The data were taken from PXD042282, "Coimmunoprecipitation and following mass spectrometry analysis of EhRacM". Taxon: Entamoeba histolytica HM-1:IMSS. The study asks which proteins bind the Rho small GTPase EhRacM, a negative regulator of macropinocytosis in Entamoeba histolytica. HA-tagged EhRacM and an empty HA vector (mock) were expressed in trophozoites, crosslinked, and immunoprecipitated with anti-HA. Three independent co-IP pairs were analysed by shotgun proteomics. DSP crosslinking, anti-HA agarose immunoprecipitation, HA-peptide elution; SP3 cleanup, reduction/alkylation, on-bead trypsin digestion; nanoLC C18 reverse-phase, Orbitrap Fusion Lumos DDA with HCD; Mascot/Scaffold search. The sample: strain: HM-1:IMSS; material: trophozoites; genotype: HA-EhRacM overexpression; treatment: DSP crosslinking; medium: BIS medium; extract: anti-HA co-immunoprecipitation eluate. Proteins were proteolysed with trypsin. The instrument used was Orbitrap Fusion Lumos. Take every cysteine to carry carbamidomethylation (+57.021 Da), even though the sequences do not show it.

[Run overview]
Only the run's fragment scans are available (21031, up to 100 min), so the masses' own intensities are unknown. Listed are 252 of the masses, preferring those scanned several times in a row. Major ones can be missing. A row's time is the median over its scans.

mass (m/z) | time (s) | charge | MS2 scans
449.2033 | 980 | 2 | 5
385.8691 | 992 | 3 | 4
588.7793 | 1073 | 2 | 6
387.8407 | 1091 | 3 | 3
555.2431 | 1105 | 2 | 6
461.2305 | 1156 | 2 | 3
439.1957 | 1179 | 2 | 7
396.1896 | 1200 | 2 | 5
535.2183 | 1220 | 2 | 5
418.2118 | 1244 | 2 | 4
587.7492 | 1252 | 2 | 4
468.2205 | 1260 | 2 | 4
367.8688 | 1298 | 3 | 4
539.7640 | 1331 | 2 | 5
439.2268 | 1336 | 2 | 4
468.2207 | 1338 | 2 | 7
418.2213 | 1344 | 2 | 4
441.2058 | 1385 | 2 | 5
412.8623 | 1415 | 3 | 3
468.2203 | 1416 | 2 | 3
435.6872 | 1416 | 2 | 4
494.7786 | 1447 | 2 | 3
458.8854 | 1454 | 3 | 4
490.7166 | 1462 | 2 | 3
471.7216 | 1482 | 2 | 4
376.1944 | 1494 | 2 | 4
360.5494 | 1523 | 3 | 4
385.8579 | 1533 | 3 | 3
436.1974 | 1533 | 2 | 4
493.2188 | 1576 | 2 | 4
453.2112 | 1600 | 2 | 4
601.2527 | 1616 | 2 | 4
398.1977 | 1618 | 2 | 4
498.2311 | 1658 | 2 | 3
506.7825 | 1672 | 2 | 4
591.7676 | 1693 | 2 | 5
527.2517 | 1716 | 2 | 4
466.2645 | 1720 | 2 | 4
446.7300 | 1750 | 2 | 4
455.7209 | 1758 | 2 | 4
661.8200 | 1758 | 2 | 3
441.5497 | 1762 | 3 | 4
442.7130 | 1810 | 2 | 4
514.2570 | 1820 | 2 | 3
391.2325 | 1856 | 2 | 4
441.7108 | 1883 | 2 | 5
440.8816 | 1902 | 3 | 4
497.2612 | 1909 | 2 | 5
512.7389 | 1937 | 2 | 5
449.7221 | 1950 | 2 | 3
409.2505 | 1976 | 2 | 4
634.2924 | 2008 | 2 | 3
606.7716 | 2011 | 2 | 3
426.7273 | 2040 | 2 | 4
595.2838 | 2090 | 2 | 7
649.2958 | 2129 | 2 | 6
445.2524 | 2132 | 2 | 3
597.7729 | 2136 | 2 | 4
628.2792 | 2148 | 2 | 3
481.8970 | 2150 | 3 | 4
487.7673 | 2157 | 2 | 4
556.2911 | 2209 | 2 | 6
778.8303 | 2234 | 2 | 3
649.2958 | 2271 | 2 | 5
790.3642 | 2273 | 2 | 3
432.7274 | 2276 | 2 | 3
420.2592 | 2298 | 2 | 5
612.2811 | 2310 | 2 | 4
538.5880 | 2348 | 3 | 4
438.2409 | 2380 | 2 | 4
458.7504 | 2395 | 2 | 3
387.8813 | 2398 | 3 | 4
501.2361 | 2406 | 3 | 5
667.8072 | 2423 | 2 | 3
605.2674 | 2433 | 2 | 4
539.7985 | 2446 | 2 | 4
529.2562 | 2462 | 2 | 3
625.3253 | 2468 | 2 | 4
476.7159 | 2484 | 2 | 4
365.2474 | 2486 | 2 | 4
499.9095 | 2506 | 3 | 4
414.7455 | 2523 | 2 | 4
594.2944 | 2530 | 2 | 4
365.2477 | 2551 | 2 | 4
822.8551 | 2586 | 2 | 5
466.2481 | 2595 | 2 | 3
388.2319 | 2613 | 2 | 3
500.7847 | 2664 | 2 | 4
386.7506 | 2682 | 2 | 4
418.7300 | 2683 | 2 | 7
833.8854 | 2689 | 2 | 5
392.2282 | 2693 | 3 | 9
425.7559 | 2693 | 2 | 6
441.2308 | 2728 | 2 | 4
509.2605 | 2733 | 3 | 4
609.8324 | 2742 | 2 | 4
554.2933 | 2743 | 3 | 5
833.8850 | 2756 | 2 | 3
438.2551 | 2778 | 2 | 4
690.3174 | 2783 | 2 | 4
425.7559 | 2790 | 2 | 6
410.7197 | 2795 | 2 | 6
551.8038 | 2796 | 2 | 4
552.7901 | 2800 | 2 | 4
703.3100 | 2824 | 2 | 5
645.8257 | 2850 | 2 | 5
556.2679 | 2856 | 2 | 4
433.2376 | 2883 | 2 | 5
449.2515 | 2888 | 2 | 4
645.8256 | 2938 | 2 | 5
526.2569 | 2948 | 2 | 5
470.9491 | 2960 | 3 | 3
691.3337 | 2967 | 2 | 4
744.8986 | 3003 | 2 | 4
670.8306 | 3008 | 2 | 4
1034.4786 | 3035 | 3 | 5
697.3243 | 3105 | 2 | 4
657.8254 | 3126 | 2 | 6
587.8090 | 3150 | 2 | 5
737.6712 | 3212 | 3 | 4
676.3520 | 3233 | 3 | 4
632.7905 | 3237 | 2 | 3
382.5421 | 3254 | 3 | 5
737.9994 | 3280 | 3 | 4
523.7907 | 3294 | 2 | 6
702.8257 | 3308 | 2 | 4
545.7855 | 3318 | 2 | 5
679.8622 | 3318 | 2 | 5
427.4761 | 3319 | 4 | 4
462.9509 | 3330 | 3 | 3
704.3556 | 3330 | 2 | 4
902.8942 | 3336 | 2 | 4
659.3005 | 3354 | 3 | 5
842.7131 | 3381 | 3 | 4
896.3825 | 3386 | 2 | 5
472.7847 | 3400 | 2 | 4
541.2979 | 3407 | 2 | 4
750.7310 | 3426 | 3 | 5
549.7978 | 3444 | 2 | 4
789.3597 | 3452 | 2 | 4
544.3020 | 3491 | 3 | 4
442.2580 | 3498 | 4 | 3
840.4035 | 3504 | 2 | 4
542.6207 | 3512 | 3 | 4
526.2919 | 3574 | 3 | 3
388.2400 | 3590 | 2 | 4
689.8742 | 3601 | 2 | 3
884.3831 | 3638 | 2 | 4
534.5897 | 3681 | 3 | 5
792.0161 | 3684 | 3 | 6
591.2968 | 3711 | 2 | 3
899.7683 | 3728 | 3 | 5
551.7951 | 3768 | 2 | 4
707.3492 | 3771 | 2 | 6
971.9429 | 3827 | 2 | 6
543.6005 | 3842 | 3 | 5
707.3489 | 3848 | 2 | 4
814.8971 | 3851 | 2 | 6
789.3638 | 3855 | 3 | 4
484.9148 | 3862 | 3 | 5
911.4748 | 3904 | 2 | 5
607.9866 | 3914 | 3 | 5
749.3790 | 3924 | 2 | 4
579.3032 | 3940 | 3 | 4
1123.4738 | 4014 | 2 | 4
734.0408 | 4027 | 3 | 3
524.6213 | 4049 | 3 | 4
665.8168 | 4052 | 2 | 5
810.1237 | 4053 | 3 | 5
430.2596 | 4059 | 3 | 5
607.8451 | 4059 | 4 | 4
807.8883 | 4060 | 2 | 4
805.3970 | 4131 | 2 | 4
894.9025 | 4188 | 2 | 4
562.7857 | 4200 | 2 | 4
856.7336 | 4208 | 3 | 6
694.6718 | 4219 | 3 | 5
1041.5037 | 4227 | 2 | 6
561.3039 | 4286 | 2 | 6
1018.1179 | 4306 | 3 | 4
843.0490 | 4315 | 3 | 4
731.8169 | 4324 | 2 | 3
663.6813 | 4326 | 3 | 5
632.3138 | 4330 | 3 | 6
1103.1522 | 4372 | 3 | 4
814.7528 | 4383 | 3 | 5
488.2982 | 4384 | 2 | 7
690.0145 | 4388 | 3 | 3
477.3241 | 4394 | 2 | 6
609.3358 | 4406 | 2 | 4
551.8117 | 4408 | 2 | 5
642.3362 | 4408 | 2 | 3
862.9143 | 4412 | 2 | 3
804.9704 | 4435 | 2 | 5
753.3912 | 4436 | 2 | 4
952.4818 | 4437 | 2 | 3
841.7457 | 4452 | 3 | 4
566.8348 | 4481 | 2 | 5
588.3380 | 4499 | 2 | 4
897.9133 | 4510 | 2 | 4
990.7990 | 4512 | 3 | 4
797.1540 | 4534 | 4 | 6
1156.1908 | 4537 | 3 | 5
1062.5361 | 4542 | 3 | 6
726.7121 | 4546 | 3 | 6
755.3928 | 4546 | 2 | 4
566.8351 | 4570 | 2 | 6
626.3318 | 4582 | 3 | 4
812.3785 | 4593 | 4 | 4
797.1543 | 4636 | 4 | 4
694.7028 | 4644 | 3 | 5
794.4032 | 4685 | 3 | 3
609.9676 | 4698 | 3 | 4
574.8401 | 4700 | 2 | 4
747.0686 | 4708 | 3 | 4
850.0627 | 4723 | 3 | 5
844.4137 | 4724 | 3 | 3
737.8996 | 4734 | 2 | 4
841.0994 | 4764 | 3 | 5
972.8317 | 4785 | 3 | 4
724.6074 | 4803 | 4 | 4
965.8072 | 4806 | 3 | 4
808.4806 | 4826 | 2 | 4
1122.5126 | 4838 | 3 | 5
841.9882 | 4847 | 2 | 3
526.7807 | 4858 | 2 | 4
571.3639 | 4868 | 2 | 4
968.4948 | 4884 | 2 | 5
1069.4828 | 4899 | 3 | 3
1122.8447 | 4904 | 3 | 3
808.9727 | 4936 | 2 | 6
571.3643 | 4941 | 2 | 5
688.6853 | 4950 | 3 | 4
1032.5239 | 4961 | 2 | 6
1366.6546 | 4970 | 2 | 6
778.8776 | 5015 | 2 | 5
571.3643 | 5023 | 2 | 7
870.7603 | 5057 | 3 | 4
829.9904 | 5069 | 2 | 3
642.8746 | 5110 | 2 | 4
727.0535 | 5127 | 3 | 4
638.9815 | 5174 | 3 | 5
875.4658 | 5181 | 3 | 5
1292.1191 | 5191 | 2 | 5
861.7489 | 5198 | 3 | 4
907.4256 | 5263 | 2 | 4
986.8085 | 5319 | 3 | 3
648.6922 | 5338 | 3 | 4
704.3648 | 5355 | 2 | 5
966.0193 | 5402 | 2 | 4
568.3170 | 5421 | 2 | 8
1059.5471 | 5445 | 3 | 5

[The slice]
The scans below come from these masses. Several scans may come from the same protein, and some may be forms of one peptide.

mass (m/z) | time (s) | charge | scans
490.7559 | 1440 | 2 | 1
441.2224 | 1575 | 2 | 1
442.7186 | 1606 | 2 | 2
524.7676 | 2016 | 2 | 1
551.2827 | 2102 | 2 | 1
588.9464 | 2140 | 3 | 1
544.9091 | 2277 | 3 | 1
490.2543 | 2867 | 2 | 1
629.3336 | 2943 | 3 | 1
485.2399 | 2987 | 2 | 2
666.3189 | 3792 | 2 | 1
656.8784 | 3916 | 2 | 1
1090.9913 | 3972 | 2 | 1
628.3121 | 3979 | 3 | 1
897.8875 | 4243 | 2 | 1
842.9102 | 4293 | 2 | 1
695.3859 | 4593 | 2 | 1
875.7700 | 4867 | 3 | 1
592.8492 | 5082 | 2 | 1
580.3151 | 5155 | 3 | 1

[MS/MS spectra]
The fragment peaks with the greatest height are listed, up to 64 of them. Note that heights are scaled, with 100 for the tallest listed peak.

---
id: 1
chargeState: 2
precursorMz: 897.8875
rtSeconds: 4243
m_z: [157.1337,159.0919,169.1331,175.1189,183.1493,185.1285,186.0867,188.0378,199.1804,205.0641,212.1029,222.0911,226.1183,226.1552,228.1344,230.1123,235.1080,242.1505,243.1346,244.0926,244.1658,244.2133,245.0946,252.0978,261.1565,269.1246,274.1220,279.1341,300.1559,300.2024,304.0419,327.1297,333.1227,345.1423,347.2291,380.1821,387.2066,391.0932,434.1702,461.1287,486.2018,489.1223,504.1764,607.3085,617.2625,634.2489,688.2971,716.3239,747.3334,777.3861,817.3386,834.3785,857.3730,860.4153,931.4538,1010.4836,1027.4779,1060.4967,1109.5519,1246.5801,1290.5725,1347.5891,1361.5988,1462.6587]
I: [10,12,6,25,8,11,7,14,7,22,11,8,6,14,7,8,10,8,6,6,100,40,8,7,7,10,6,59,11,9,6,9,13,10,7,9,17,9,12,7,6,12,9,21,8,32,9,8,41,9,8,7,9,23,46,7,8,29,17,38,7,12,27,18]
What it could be:
  GM[+15.9949]QTDWEAILCDDPK, 99%
Annotation: y2 +PK = 244.1658; y5 +CDD = 634.2489; y6 +L = 747.3334; y7 +I = 860.4153; y8 +A = 931.4538; y9 +E = 1060.4967; y10 +W = 1246.5801; y11 +D = 1361.5988; y12 +T = 1462.6587; b2 +GM[+15.9949] = 205.0641; b3 +Q = 333.1227; b4 +T = 434.1702; y2-H2O = 226.1552; b3-CH4SO = 269.1246; internal AI-CO = 157.1337; internal AI = 185.1285; internal QT-H2O = 212.1029; internal QT = 230.1123; internal LC = 274.1220; internal QTD-H2O = 327.1297; internal QTD = 345.1423; internal ILC = 387.2066; internal CDD = 391.0932; internal LCDD = 504.1764; immonium W = 159.0919

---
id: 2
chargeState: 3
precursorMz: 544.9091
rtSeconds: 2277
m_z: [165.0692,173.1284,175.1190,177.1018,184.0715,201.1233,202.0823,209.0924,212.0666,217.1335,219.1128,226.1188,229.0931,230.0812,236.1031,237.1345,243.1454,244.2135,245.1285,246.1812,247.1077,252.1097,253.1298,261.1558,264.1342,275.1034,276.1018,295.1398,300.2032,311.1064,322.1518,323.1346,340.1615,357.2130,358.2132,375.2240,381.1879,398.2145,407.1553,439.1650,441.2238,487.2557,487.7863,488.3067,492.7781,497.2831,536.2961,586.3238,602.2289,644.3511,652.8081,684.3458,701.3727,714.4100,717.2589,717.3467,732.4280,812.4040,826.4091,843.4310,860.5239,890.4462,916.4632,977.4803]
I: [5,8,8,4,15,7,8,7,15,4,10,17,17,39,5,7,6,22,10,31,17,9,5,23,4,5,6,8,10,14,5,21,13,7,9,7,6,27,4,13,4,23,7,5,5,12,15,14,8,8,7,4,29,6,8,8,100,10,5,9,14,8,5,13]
What it could be:
  YM[+15.9949]QYDSQGFVHNK, 99%
Annotation: y2 +NK = 261.1558; y3 +H = 398.2145; y4 +V = 497.2831; y5 +F = 644.3511; y6 +G = 701.3727; y8 +SQ = 916.4632; b2 +YM[+15.9949] = 311.1064; b3 +Q = 439.1650; b4 +Y = 602.2289; b5 +D = 717.2589; y2-H2O = 243.1454; y3-NH3 = 381.1879; y6-NH3 = 684.3458; y7-NH3 = 812.4040; y11-H2O++ = 652.8081; b2-CH4SO = 247.1077; internal QYD = 407.1553; internal GFVH = 441.2238
Probably mixed in: NNKPFIEVK [z=2] - b2 = 229.0931; y2 = 246.1812; y3 = 375.2240; y4 = 488.3067; y6 = 732.4280; b7 = 843.4310; y7 = 860.5239

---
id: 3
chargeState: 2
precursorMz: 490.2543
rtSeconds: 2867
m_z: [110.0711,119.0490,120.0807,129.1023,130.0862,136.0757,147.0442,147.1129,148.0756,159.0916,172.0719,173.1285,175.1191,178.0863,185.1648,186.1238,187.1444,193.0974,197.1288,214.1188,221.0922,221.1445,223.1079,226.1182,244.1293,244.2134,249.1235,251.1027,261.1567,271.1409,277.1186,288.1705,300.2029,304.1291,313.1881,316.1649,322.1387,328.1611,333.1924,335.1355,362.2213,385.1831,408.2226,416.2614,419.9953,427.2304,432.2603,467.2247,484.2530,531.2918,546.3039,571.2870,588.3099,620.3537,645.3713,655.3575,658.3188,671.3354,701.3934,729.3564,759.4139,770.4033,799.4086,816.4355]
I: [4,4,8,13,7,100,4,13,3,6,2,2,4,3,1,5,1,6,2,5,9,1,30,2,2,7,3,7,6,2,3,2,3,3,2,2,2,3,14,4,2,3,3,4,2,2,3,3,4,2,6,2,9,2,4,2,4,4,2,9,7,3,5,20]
What it could be:
  YGNVNVWK, 99%
Annotation: y1 +K = 147.1129; y2 +W = 333.1924; y3 +V = 432.2603; y4 +N = 546.3039; y5 +V = 645.3713; y6 +N = 759.4139; y7 +G = 816.4355; b2 +YG = 221.0922; b3 +N = 335.1355; y1-H2O = 129.1023; y1-NH3 = 130.0862; y2-NH3 = 316.1649; y7-NH3 = 799.4086; a2 = 193.0974; internal GN = 172.0719; internal NV-CO = 186.1238; internal NV = 214.1188; internal GNV = 271.1409; internal VNV = 313.1881; internal NVN = 328.1611; internal GNVN = 385.1831; internal NVNV = 427.2304; immonium Y = 136.0757; immonium W = 159.0916

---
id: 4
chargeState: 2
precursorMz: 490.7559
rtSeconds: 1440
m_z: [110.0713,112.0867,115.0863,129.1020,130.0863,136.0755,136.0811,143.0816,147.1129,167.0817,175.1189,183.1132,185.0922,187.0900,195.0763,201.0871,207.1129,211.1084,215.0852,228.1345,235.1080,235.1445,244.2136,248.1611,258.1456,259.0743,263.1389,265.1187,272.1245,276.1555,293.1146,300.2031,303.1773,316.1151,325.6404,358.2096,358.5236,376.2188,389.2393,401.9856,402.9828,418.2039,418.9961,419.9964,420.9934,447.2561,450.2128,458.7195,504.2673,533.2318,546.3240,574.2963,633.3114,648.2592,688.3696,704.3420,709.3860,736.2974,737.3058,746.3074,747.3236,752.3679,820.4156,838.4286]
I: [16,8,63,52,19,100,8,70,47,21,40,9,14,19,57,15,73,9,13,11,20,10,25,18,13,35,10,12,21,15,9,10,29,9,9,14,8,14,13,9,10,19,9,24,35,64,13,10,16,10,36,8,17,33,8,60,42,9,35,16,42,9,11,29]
What it could be:
  AAEYVAQTK, 99%
Annotation: y1 +K = 147.1129; y2 +T = 248.1611; y3 +Q = 376.2188; y4 +A = 447.2561; y5 +V = 546.3240; y6 +Y = 709.3860; y7 +E = 838.4286; b2 +AA = 143.0816; b3 +E = 272.1245; y1-H2O = 129.1020; y1-NH3 = 130.0863; y3-H2O = 358.2096; y7-H2O = 820.4156; a2 = 115.0863; immonium Y = 136.0755
Probably mixed in: EM[+15.9949]AEDLEK [z=2] - y2 = 276.1555; y3 = 389.2393; y4 = 504.2673; y5 = 633.3114; y6 = 704.3420

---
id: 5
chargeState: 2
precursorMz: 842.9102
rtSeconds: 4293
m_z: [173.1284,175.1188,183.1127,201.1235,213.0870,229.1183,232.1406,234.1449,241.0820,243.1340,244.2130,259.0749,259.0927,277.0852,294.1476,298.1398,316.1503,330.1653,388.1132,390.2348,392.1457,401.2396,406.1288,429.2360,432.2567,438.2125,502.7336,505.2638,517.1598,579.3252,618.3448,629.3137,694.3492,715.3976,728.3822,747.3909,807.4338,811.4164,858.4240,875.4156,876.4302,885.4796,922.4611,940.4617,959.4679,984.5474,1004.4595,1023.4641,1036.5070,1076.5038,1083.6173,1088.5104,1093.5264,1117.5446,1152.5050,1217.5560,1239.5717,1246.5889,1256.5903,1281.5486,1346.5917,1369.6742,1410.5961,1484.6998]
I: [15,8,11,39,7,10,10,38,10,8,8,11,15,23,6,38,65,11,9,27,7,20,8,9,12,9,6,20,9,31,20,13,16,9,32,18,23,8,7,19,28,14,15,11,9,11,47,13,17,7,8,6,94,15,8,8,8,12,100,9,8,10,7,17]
What it could be:
  VTDIYGNDLDFSLGR, 99%
Annotation: y1 +R = 175.1188; y2 +G = 232.1406; y4 +SL = 432.2567; y5 +F = 579.3252; y6 +D = 694.3492; y7 +L = 807.4338; y8 +D = 922.4611; y9 +N = 1036.5070; y10 +G = 1093.5264; y11 +Y = 1256.5903; y12 +I = 1369.6742; y13 +D = 1484.6998; b2 +VT = 201.1235; b3 +D = 316.1503; b4 +I = 429.2360; y10-NH3 = 1076.5038; y11-NH3 = 1239.5717; b2-H2O = 183.1127; b3-H2O = 298.1398; a2 = 173.1284; a4 = 401.2396; internal DI = 229.1183; internal TDI = 330.1653
Probably mixed in: KLEEEVM[+15.9949]ELEEEM[+15.9949]EELDGVSK [z=3] - y2 = 234.1449; y4 = 390.2348; y5 = 505.2638; y6 = 618.3448; b5 = 629.3137; b6 = 728.3822; y7 = 747.3909; b7 = 875.4156; y8 = 876.4302; b8 = 1004.4595; y9 = 1023.4641; b9 = 1117.5446; y10 = 1152.5050; b10 = 1246.5889; y11 = 1281.5486; y12 = 1410.5961

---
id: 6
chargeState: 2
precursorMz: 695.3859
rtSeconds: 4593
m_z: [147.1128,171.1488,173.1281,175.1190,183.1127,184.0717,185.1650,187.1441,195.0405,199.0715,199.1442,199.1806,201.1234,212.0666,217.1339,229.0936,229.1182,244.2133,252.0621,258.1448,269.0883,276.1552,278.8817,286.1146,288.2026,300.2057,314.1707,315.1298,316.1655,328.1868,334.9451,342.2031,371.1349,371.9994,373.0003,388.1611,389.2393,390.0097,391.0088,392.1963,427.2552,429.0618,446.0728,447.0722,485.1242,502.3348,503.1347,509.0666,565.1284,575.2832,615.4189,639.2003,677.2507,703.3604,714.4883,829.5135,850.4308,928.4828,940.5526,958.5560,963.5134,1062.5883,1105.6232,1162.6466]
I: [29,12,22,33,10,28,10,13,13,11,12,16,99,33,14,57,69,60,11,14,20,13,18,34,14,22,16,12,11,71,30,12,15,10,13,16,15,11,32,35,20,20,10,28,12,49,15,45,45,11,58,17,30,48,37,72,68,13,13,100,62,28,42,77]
What it could be:
  LDVVLFGEQLEK, 99%
Annotation: y1 +K = 147.1128; y2 +E = 276.1552; y3 +L = 389.2393; y6 +GEQ = 703.3604; y7 +F = 850.4308; y8 +L = 963.5134; y9 +V = 1062.5883; b2 +LD = 229.1182; b3 +V = 328.1868; b4 +V = 427.2552; y2-H2O = 258.1448; a2 = 201.1234; internal DVV = 314.1707; internal GEQ = 315.1298

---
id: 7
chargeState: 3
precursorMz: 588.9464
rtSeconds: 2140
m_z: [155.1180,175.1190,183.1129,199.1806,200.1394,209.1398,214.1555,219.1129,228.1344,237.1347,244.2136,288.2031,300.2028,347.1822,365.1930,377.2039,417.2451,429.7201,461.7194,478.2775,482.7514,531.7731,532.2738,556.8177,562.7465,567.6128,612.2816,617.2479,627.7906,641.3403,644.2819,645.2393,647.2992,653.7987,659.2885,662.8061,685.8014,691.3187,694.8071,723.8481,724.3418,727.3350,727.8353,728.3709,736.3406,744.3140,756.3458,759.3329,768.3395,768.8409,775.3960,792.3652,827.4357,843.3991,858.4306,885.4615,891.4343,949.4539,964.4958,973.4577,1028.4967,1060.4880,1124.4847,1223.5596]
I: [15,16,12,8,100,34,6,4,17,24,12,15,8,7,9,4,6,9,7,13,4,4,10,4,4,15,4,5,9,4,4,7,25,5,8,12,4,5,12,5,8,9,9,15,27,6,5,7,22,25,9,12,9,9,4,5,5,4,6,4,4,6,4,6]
What it could be:
  HVQIYSDM[+15.9949]KDDEIR, 99%
Annotation: y1 +R = 175.1190; y2 +I = 288.2031; y3 +E = 417.2451; y4 +D = 532.2738; y5 +D = 647.2992; y6 +K = 775.3960; y7++ +M[+15.9949] = 461.7194; y9 +SD = 1124.4847; y9++ = 562.7465; y10++ +Y = 644.2819; b2 +HV = 237.1347; b3 +Q = 365.1930; b4 +I = 478.2775; b5 +Y = 641.3403; b6 +S = 728.3709; b7 +D = 843.3991; y7-CH4SO = 858.4306; y7-CH4SO++ = 429.7201; y8-CH4SO = 973.4577; y9-CH4SO = 1060.4880; y10-CH4SO = 1223.5596; y10-CH4SO++ = 612.2816; b3-H2O = 347.1822; a2 = 209.1398; p-CH4SO+++ = 567.6128

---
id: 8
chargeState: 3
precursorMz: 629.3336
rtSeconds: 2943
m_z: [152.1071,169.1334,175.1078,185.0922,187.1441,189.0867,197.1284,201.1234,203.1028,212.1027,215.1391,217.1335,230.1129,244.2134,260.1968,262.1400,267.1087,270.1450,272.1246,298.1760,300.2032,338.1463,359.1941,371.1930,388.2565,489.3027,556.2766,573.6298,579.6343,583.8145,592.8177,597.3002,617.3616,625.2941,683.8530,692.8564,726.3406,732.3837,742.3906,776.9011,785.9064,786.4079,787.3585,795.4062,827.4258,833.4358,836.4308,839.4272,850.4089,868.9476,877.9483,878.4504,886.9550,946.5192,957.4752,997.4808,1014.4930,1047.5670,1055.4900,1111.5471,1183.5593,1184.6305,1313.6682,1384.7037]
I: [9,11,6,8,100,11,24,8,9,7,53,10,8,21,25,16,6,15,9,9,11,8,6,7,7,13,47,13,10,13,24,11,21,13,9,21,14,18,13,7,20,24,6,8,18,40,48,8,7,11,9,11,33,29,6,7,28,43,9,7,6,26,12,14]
What it could be:
  ITTSVAEHTLTDQTQIK, 99%
Annotation: y2 +IK = 260.1968; y3 +Q = 388.2565; y4 +T = 489.3027; y5 +Q = 617.3616; y6 +D = 732.3837; y7 +T = 833.4358; y8 +L = 946.5192; y9 +T = 1047.5670; y10 +H = 1184.6305; y10++ = 592.8177; y11 +E = 1313.6682; y12 +A = 1384.7037; y12++ = 692.8564; y13++ +V = 742.3906; y14++ +S = 785.9064; y15++ +T = 836.4308; y16++ +T = 886.9550; b2 +IT = 215.1391; b8 = 839.4272; y10-H2O++ = 583.8145; y12-H2O++ = 683.8530; y14-H2O++ = 776.9011; y15-H2O++ = 827.4258; y16-H2O++ = 877.9483; b2-H2O = 197.1284; b3-H2O = 298.1760; a2 = 187.1441; internal TT-CO = 175.1078; internal TT-H2O = 185.0922; internal TS = 189.0867; internal TT = 203.1028; internal QT-H2O = 212.1027; internal QT = 230.1129; internal EH = 267.1087; internal AEH = 338.1463; internal TSVA = 359.1941; y14++ M+1 = 786.4079; y16-H2O++ M+1 = 878.4504

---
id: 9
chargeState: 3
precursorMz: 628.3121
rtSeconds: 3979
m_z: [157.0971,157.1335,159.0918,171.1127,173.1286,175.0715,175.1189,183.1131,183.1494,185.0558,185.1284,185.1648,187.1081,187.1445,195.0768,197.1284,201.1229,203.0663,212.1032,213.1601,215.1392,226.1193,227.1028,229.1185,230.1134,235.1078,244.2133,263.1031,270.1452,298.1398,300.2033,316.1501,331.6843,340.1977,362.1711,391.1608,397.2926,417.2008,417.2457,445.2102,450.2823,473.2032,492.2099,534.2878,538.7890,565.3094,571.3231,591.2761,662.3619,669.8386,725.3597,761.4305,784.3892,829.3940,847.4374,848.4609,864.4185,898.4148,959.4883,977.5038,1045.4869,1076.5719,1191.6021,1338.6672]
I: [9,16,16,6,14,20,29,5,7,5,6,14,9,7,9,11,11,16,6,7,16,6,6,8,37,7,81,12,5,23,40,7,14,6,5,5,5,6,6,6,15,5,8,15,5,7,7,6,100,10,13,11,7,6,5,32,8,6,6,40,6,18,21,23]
What it could be:
  DSITQFDVESVPDFKR, 99%
Annotation: y1 +R = 175.1189; y3 +FK = 450.2823; y4 +D = 565.3094; y5 +P = 662.3619; y5++ = 331.6843; y6 +V = 761.4305; y7 +S = 848.4609; y8 +E = 977.5038; y9 +V = 1076.5719; y9++ = 538.7890; y10 +D = 1191.6021; y11 +F = 1338.6672; y11++ = 669.8386; y13++ +TQ = 784.3892; b2 +DS = 203.0663; b3 +I = 316.1501; b4 +T = 417.2008; y8-H2O = 959.4883; y12-NH3++ = 725.3597; b2-H2O = 185.0558; b3-H2O = 298.1398; a2 = 175.0715; internal SI-CO = 173.1286; internal SI-H2O = 183.1131; internal SV = 187.1081; internal IT-CO = 187.1445; internal VP = 197.1284; internal SI = 201.1229; internal TQ-H2O = 212.1032; internal IT = 215.1392; internal VE = 229.1185; internal TQ = 230.1134; internal FD-CO = 235.1078; internal FD = 263.1031; internal FDV = 362.1711; internal QFD = 391.1608; internal TQFD = 492.2099

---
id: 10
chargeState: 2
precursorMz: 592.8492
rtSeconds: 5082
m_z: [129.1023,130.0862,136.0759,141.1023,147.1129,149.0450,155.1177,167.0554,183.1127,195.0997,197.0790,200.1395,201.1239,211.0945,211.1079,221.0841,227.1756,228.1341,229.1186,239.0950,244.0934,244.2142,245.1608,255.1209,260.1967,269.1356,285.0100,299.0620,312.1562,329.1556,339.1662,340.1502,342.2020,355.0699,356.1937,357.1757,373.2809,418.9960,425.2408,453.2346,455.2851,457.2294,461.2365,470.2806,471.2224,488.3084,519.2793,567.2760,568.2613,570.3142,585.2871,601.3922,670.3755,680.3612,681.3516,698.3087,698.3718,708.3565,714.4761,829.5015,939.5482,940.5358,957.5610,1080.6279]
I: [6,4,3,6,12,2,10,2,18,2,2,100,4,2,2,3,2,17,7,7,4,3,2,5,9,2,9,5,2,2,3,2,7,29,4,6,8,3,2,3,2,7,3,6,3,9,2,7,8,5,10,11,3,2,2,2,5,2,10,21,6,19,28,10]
What it could be:
  NIQDILDIIK, 99%
Annotation: y1 +K = 147.1129; y2 +I = 260.1967; y3 +I = 373.2809; y4 +D = 488.3084; y5 +L = 601.3922; y6 +I = 714.4761; y7 +D = 829.5015; y8 +Q = 957.5610; b2 +NI = 228.1341; b3 +Q = 356.1937; b4 +D = 471.2224; y1-H2O = 129.1023; y1-NH3 = 130.0862; y8-H2O = 939.5482; y8-NH3 = 940.5358; y8-H2O++ = 470.2806; b2-NH3 = 211.1079; b3-NH3 = 339.1662; b5-NH3 = 567.2760; b6-NH3 = 680.3612; a2 = 200.1395; internal DI-CO = 201.1239; internal IL = 227.1756; internal DI = 229.1186; internal QD = 244.0934; internal DIL = 342.2020; internal IQD = 357.1757; internal ILDI = 455.2851; internal DILD = 457.2294

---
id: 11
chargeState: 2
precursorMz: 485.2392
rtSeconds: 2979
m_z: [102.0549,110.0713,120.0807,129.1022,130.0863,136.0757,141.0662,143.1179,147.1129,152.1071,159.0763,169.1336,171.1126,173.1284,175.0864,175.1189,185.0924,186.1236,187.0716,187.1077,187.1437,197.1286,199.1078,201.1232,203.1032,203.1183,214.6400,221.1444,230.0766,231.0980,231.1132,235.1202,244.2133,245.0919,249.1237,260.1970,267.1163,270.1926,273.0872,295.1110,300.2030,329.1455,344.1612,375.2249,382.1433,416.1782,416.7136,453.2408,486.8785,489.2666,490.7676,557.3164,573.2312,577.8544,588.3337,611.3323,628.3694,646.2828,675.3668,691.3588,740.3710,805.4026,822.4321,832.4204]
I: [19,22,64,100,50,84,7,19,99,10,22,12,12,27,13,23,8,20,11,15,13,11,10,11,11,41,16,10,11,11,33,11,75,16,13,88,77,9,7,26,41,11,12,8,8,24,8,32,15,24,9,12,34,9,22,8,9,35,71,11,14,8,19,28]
What it could be:
  M[+15.9949]FSVNDIK, 99%
Annotation: y1 +K = 147.1129; y2 +I = 260.1970; y3 +D = 375.2249; y4 +N = 489.2666; y5 +V = 588.3337; y6 +S = 675.3668; y7 +F = 822.4321; b2 +M[+15.9949]F = 295.1110; b3 +S = 382.1433; y1-H2O = 129.1022; y1-NH3 = 130.0863; y7-NH3 = 805.4026; b2-CH4SO = 231.1132; b6-CH4SO = 646.2828; a2 = 267.1163; p-CH4SO++ = 453.2408; internal VND = 329.1455; internal SVND = 416.1782; immonium F = 120.0807

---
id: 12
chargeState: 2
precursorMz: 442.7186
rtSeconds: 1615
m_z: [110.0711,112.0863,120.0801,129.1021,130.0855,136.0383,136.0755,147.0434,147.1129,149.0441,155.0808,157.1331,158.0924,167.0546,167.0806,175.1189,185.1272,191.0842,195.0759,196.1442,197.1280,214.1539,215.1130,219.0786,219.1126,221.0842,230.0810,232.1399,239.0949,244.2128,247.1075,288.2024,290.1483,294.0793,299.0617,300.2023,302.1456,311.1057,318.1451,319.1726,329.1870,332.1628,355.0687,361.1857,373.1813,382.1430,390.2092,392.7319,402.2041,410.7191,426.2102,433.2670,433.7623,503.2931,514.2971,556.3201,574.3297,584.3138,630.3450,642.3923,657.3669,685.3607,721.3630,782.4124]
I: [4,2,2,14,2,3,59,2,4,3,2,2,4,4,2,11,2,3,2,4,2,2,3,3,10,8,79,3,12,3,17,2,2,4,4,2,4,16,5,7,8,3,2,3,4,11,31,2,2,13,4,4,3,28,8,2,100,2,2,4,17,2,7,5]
What it could be:
  YM[+15.9949]AIASGR, 99%
Annotation: y1 +R = 175.1189; y2 +G = 232.1399; y3 +S = 319.1726; y4 +A = 390.2092; y5 +I = 503.2931; y6 +A = 574.3297; y7 +M[+15.9949] = 721.3630; y7++ = 361.1857; b2 +YM[+15.9949] = 311.1057; b3 +A = 382.1430; y1-NH3 = 158.0924; y2-NH3 = 215.1130; y3-NH3 = 302.1456; y4-NH3 = 373.1813; y6-H2O = 556.3201; y7-CH4SO = 657.3669; y7-CH4SO++ = 329.1870; b2-CH4SO = 247.1075; b3-CH4SO = 318.1451; p-CH4SO++ = 410.7191; internal AI-CO = 157.1331; internal AI = 185.1272; internal M[+15.9949]A-CO = 191.0842; internal M[+15.9949]A = 219.0786; internal M[+15.9949]AI = 332.1628; immonium R-NH3 = 112.0863; immonium Y = 136.0755

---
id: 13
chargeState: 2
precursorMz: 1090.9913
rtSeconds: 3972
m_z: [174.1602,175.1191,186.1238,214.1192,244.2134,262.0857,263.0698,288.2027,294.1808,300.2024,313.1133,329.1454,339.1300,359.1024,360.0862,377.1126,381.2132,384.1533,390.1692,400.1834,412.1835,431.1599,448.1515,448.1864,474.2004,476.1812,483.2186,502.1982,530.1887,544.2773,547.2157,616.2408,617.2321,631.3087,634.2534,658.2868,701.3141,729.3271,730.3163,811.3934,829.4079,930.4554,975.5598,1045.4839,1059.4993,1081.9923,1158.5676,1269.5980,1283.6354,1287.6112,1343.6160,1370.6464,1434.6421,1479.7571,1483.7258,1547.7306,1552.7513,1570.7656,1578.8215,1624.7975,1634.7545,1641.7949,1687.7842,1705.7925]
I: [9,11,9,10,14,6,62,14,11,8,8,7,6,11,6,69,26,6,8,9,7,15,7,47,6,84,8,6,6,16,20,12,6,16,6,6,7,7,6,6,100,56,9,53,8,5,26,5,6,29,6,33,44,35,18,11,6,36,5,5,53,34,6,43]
What it could be:
  M[+15.9949]DNVASIM[+15.9949]EIDTPTSYSFK, 99%
Annotation: y2 +FK = 294.1808; y3 +S = 381.2132; y4 +Y = 544.2773; y5 +S = 631.3087; y7 +PT = 829.4079; y8 +T = 930.4554; y9 +D = 1045.4839; y10 +I = 1158.5676; y11 +E = 1287.6112; y12 +M[+15.9949] = 1434.6421; y13 +I = 1547.7306; y14 +S = 1634.7545; y15 +A = 1705.7925; b2 +M[+15.9949]D = 263.0698; b3 +N = 377.1126; b4 +V = 476.1812; b5 +A = 547.2157; b6 +S = 634.2534; y7-H2O = 811.3934; y11-H2O = 1269.5980; y12-CH4SO = 1370.6464; y13-CH4SO = 1483.7258; y14-CH4SO = 1570.7656; y15-CH4SO = 1641.7949; y15-H2O = 1687.7842; b3-CH4SO = 313.1133; b3-H2O = 359.1024; b3-NH3 = 360.0862; b4-CH4SO = 412.1835; b5-CH4SO = 483.2186; b5-NH3 = 530.1887; b6-H2O = 616.2408; b7-H2O = 729.3271; a4 = 448.1864; p-H2O++ = 1081.9923; internal NV-CO = 186.1238; internal NV = 214.1192; internal DNV = 329.1454; internal IM[+15.9949]E = 390.1692; internal DNVA = 400.1834

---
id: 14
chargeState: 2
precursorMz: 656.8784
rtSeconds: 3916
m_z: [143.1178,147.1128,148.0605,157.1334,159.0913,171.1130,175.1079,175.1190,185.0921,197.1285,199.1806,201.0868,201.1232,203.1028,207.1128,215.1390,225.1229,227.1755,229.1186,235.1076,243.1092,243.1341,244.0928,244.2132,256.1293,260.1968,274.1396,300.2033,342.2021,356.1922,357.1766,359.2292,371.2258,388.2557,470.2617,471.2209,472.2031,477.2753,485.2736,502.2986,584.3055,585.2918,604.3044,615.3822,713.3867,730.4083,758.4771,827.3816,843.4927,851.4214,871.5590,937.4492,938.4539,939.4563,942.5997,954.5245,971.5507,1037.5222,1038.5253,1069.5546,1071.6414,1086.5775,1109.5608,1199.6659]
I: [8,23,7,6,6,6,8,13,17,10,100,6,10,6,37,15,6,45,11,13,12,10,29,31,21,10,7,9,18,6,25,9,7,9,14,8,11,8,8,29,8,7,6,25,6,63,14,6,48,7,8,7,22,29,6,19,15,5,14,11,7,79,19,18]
What it could be:
  ILDQIDINQLK, 99%
Annotation: y1 +K = 147.1128; y2 +L = 260.1968; y3 +Q = 388.2557; y4 +N = 502.2986; y5 +I = 615.3822; y6 +D = 730.4083; y7 +I = 843.4927; y8 +Q = 971.5507; y9 +D = 1086.5775; y10 +L = 1199.6659; b2 +IL = 227.1755; b3 +D = 342.2021; b4 +Q = 470.2617; y3-NH3 = 371.2258; y4-NH3 = 485.2736; y6-NH3 = 713.3867; y8-NH3 = 954.5245; y8-H2O++ = 477.2753; y9-NH3 = 1069.5546; a2 = 199.1806; internal LD-CO = 201.1232; internal LD = 229.1186; internal NQ = 243.1092; internal DQ = 244.0928; internal INQ = 356.1922; internal LDQ = 357.1766; internal DINQ = 471.2209; internal DQID = 472.2031

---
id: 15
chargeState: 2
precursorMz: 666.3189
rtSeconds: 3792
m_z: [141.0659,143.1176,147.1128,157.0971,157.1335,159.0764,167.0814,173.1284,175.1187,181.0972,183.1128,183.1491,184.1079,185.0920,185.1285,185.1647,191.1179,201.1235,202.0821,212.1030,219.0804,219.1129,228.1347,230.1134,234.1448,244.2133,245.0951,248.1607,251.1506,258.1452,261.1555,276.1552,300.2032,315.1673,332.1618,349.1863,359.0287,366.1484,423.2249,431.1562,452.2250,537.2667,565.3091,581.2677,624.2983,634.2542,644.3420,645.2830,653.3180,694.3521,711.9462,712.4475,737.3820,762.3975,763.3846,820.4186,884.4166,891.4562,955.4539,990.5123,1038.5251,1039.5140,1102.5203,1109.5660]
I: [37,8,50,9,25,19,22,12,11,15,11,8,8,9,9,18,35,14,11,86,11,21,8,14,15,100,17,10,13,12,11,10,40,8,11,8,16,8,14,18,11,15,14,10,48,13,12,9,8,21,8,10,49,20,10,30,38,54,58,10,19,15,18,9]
What it could be:
  GTAFAM[+15.9949]LSNFEK, 99%
Annotation: y1 +K = 147.1128; y2 +E = 276.1552; y3 +F = 423.2249; y4 +N = 537.2667; y5 +S = 624.2983; y6 +L = 737.3820; y7 +M[+15.9949] = 884.4166; y8 +A = 955.4539; y9 +F = 1102.5203; b2 +GT = 159.0764; b3 +A = 230.1134; y2-H2O = 258.1452; y7-CH4SO = 820.4186; y8-CH4SO = 891.4562; y9-CH4SO = 1038.5251; y10-CH4SO = 1109.5660; b2-H2O = 141.0659; b3-H2O = 212.1030; b7-CH4SO = 644.3420; internal LSN = 315.1673; internal AM[+15.9949]L = 332.1618; internal FAM[+15.9949] = 366.1484

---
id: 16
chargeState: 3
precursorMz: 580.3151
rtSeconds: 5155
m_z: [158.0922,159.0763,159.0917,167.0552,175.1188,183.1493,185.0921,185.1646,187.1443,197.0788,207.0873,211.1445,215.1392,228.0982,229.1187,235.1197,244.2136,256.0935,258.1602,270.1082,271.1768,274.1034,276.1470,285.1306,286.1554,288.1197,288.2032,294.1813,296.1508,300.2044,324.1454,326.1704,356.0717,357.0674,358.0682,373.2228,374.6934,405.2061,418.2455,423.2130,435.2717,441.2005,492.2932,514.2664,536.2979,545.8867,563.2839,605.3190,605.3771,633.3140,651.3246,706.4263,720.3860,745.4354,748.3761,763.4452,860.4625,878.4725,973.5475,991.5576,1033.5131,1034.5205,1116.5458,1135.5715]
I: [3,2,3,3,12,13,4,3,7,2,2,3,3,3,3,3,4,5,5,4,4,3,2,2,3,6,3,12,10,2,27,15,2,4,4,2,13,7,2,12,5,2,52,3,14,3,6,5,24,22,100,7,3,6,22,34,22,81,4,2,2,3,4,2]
What it could be:
  HWVLDPIDGTLGFLR, 99%
Annotation: y1 +R = 175.1188; y2 +L = 288.2032; y3 +F = 435.2717; y4 +G = 492.2932; y5 +L = 605.3771; y6 +T = 706.4263; y7 +G = 763.4452; y8 +D = 878.4725; y9 +I = 991.5576; b2 +HW = 324.1454; b3 +V = 423.2130; b4 +L = 536.2979; b5 +D = 651.3246; b6 +P = 748.3761; b6++ = 374.6934; b9 +IDG = 1033.5131; y1-NH3 = 158.0922; y2-NH3 = 271.1768; y3-NH3 = 418.2455; y7-H2O = 745.4354; y7-H2O++ = 373.2228; y8-H2O = 860.4625; y9-H2O = 973.5475; b3-H2O = 405.2061; b5-H2O = 633.3140; b10-H2O = 1116.5458; a2 = 296.1508; a6 = 720.3860; internal GT = 159.0763; internal PI-CO = 183.1493; internal TL-CO = 187.1443; internal PI = 211.1445; internal TL = 215.1392; internal LD = 229.1187; internal DGT-H2O = 256.0935; internal WV-CO = 258.1602; internal DGT = 274.1034; internal WV = 286.1554; internal LDP = 326.1704; internal DPID = 441.2005; internal WVLD = 514.2664; immonium W = 159.0917

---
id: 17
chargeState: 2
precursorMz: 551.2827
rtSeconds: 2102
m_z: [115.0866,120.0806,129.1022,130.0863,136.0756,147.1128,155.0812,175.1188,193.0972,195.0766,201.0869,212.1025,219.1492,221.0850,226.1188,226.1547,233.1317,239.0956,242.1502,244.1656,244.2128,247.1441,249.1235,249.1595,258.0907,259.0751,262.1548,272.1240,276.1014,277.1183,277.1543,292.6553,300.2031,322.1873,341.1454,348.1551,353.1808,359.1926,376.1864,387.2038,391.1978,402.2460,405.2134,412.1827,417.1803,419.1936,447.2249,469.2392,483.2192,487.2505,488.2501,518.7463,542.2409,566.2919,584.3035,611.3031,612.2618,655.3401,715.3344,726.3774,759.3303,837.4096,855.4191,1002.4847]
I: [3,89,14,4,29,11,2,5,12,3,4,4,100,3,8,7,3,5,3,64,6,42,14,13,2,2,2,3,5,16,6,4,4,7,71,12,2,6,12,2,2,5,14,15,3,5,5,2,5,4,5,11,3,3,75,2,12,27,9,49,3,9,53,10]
What it could be:
  VFEAAPQDPK, 99%
Annotation: y1 +K = 147.1128; y2 +P = 244.1656; y3 +D = 359.1926; y4 +Q = 487.2505; y5 +P = 584.3035; y5++ = 292.6553; y6 +A = 655.3401; y7 +A = 726.3774; y8 +E = 855.4191; y9 +F = 1002.4847; b2 +VF = 247.1441; b3 +E = 376.1864; b4 +A = 447.2249; y1-H2O = 129.1022; y1-NH3 = 130.0863; y2-H2O = 226.1547; y4-H2O = 469.2392; y5-H2O = 566.2919; y8-H2O = 837.4096; a2 = 219.1492; internal EA = 201.0869; internal PQ = 226.1188; internal FE-CO = 249.1235; internal EAA = 272.1240; internal FE = 277.1183; internal PQD = 341.1454; internal FEA = 348.1551; internal APQD = 412.1827; internal FEAA = 419.1936; immonium F = 120.0806

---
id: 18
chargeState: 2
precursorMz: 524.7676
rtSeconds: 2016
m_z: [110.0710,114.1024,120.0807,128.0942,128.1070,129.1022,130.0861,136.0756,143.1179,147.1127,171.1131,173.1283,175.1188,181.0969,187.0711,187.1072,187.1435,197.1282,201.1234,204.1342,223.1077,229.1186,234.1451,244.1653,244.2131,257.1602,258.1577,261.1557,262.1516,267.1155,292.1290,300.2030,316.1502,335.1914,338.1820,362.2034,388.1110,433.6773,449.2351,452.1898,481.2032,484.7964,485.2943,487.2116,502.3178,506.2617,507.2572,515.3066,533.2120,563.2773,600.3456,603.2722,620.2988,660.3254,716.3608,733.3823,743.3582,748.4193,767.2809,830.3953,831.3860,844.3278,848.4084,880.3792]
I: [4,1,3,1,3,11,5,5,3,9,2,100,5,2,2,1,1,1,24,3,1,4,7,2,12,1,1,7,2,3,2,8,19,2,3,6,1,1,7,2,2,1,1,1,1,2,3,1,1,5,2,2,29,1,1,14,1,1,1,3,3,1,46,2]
What it could be:
  SIDLGNSTGGK, 99%
Annotation: y1 +K = 147.1127; y2 +G = 204.1342; y3 +G = 261.1557; y4 +T = 362.2034; y5 +S = 449.2351; y6 +N = 563.2773; y7 +G = 620.2988; y8 +L = 733.3823; y9 +D = 848.4084; b2 +SI = 201.1234; b3 +D = 316.1502; y1-H2O = 129.1022; y1-NH3 = 130.0861; y2-NH3 = 187.1072; y7-NH3 = 603.2722; y8-NH3 = 716.3608; y9-H2O = 830.3953; y9-NH3 = 831.3860; a2 = 173.1283; internal LG-CO = 143.1179; internal LG = 171.1131; internal ID = 229.1186

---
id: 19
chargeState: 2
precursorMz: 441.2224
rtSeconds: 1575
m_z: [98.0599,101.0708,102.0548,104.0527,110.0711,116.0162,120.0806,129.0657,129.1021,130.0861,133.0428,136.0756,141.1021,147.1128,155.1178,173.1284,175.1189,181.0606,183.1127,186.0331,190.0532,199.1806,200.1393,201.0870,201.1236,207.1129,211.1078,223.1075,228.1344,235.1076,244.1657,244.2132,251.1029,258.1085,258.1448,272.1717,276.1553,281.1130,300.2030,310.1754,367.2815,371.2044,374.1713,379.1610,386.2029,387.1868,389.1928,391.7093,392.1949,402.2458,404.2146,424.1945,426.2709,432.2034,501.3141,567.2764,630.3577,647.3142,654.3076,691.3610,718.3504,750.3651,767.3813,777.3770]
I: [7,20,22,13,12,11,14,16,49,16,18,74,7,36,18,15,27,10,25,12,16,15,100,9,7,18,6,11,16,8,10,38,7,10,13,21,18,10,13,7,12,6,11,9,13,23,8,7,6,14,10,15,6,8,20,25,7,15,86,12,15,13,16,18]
What it could be:
  NLSYQEK, 99%
Annotation: y1 +K = 147.1128; y2 +E = 276.1553; y3 +Q = 404.2146; y4 +Y = 567.2764; y5 +S = 654.3076; b2 +NL = 228.1344; y1-H2O = 129.1021; y1-NH3 = 130.0861; y2-H2O = 258.1448; y3-H2O = 386.2029; y3-NH3 = 387.1868; y6-NH3 = 750.3651; b2-NH3 = 211.1078; a2 = 200.1393; internal LS-CO = 173.1284; internal LS-H2O = 183.1127; internal LS = 201.1236; internal SY-CO = 223.1075; internal SY = 251.1029; internal QE = 258.1085; internal SYQ = 379.1610; immonium Q = 101.0708; immonium E = 102.0548; immonium Y = 136.0756

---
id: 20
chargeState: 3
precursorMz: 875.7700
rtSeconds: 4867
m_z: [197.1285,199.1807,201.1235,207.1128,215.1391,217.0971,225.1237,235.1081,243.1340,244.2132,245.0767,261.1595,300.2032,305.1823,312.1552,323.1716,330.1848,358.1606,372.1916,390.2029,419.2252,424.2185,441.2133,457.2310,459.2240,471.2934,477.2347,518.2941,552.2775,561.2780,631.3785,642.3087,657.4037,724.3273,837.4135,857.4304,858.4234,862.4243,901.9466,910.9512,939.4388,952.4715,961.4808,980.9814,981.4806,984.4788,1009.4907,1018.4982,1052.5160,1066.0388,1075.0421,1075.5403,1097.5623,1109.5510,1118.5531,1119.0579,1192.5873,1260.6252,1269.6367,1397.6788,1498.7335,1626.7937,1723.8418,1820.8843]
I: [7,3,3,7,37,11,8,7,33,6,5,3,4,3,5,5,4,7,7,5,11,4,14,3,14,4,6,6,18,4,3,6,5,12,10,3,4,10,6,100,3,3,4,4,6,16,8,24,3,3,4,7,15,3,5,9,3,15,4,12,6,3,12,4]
What it could be:
  ELFSIGGTPPQTHYIFLGDYVDR, 99%
Annotation: y4 = 552.2775; y6 +GD = 724.3273; y7 +L = 837.4135; y8 +F = 984.4788; y9 +I = 1097.5623; y10 +Y = 1260.6252; y11 +H = 1397.6788; y12 +T = 1498.7335; y13 +Q = 1626.7937; y14 +P = 1723.8418; y14++ = 862.4243; y15 +P = 1820.8843; y15++ = 910.9512; y16++ +T = 961.4808; y18++ +GG = 1018.4982; y19++ +I = 1075.0421; y20++ +S = 1118.5531; b2 +EL = 243.1340; b3 +F = 390.2029; b4 +S = 477.2347; b20++ = 1119.0579; y15-H2O++ = 901.9466; y16-H2O++ = 952.4715; y17-H2O++ = 980.9814; y17-NH3++ = 981.4806; y18-H2O++ = 1009.4907; y19-H2O++ = 1066.0388; b2-H2O = 225.1237; b3-H2O = 372.1916; b4-H2O = 459.2240; a2 = 215.1391; internal SI = 201.1235; internal FS-CO = 207.1128; internal FS-H2O = 217.0971; internal FS = 235.1081; internal LF = 261.1595; internal PPQ = 323.1716; internal TPPQ = 424.2185; internal HYIF = 561.2780; y19++ M+1 = 1075.5403

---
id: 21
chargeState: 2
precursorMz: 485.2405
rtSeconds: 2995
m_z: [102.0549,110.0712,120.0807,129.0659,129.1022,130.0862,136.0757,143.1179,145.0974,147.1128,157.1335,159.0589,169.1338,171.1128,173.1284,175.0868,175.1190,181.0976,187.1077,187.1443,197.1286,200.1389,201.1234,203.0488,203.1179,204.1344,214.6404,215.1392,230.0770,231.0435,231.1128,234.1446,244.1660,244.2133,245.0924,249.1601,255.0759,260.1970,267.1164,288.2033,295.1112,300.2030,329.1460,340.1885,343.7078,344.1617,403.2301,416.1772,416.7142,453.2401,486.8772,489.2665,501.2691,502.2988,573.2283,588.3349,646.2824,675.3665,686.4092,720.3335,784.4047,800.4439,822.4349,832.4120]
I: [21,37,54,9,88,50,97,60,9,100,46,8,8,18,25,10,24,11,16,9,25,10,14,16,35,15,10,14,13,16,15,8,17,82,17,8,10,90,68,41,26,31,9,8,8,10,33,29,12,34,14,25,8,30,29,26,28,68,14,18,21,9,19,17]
The same precursor as scan 11 and at about the same time. The peaks in common include that scan's b2, y1, y2, y4, y5, y6 and y7.
What it could be:
  M[+15.9949]FSVNDIK, 99%
Annotation: y1 +K = 147.1128; y2 +I = 260.1970; y4 +ND = 489.2665; y5 +V = 588.3349; y6 +S = 675.3665; y7 +F = 822.4349; b2 +M[+15.9949]F = 295.1112; y1-H2O = 129.1022; y1-NH3 = 130.0862; b2-CH4SO = 231.1128; b6-CH4SO = 646.2824; a2 = 267.1164; p-CH4SO++ = 453.2401; internal VND = 329.1460; internal SVND = 416.1772; immonium F = 120.0807

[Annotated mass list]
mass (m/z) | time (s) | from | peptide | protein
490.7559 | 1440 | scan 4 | AAEYVAQTK | TPR repeat protein (C4M0N5)
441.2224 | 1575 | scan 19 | NLSYQEK | EHI_193350
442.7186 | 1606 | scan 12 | YM[+15.9949]AIASGR | EHI_193350
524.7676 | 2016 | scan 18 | SIDLGNSTGGK | EHI_193350
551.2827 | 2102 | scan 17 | VFEAAPQDPK | Serine/threonine-protein phosphatase (C4M4K6)
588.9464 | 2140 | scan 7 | HVQIYSDM[+15.9949]KDDEIR | EHI_193350
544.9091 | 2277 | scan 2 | YM[+15.9949]QYDSQGFVHNK | TPR repeat protein (C4M0N5)
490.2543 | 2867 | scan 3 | YGNVNVWK | Serine/threonine-protein phosphatase (C4M4K6)
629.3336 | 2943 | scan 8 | ITTSVAEHTLTDQTQIK | EHI_193350
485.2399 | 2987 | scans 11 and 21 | M[+15.9949]FSVNDIK | EHI_193350
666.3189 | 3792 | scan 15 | GTAFAM[+15.9949]LSNFEK | TPR repeat protein (C4M0N5)
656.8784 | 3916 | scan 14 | ILDQIDINQLK | TPR repeat protein (C4M0N5)
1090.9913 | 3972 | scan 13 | M[+15.9949]DNVASIM[+15.9949]EIDTPTSYSFK | Serine/threonine-protein phosphatase (C4M4K6)
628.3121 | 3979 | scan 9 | DSITQFDVESVPDFKR | TPR repeat protein (C4M0N5)
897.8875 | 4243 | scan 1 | GM[+15.9949]QTDWEAILCDDPK | TPR repeat protein (C4M0N5)
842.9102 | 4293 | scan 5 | VTDIYGNDLDFSLGR | EHI_193350
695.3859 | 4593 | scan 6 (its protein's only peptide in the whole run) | LDVVLFGEQLEK | NAD-dependent deacetylase 1, putative (C4M8I1) (rests on one peptide)
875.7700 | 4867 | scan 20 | ELFSIGGTPPQTHYIFLGDYVDR | Serine/threonine-protein phosphatase (C4M4K6)
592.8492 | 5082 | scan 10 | NIQDILDIIK | TPR repeat protein (C4M0N5)
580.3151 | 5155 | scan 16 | HWVLDPIDGTLGFLR | EHI_193350

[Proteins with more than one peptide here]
- Scans 1, 2, 4, 9, 10, 14 and 15: 7 peptides of TPR repeat protein (EHI_008710, C4M0N5). These scans cover residues 13-23, 187-195, 247-258, 574-586, 714-723, 855-869 and 881-896 of its 917 residues.
- Scans 3, 13, 17 and 20: 4 peptides of Serine/threonine-protein phosphatase (EHI_031240, C4M4K6). These scans cover residues 64-86, 134-141 and 268-296 of its 309 residues.
- Scans 5, 7, 8, 11, 12, 16, 18, 19 and 21: 8 peptides of 3',5'-bisphosphate nucleotidase (EHI_193350, C4M4T9). These scans cover residues 20-36, 86-99, 101-111, 114-128, 170-177, 231-238, 248-254 and 272-286 of its 317 residues.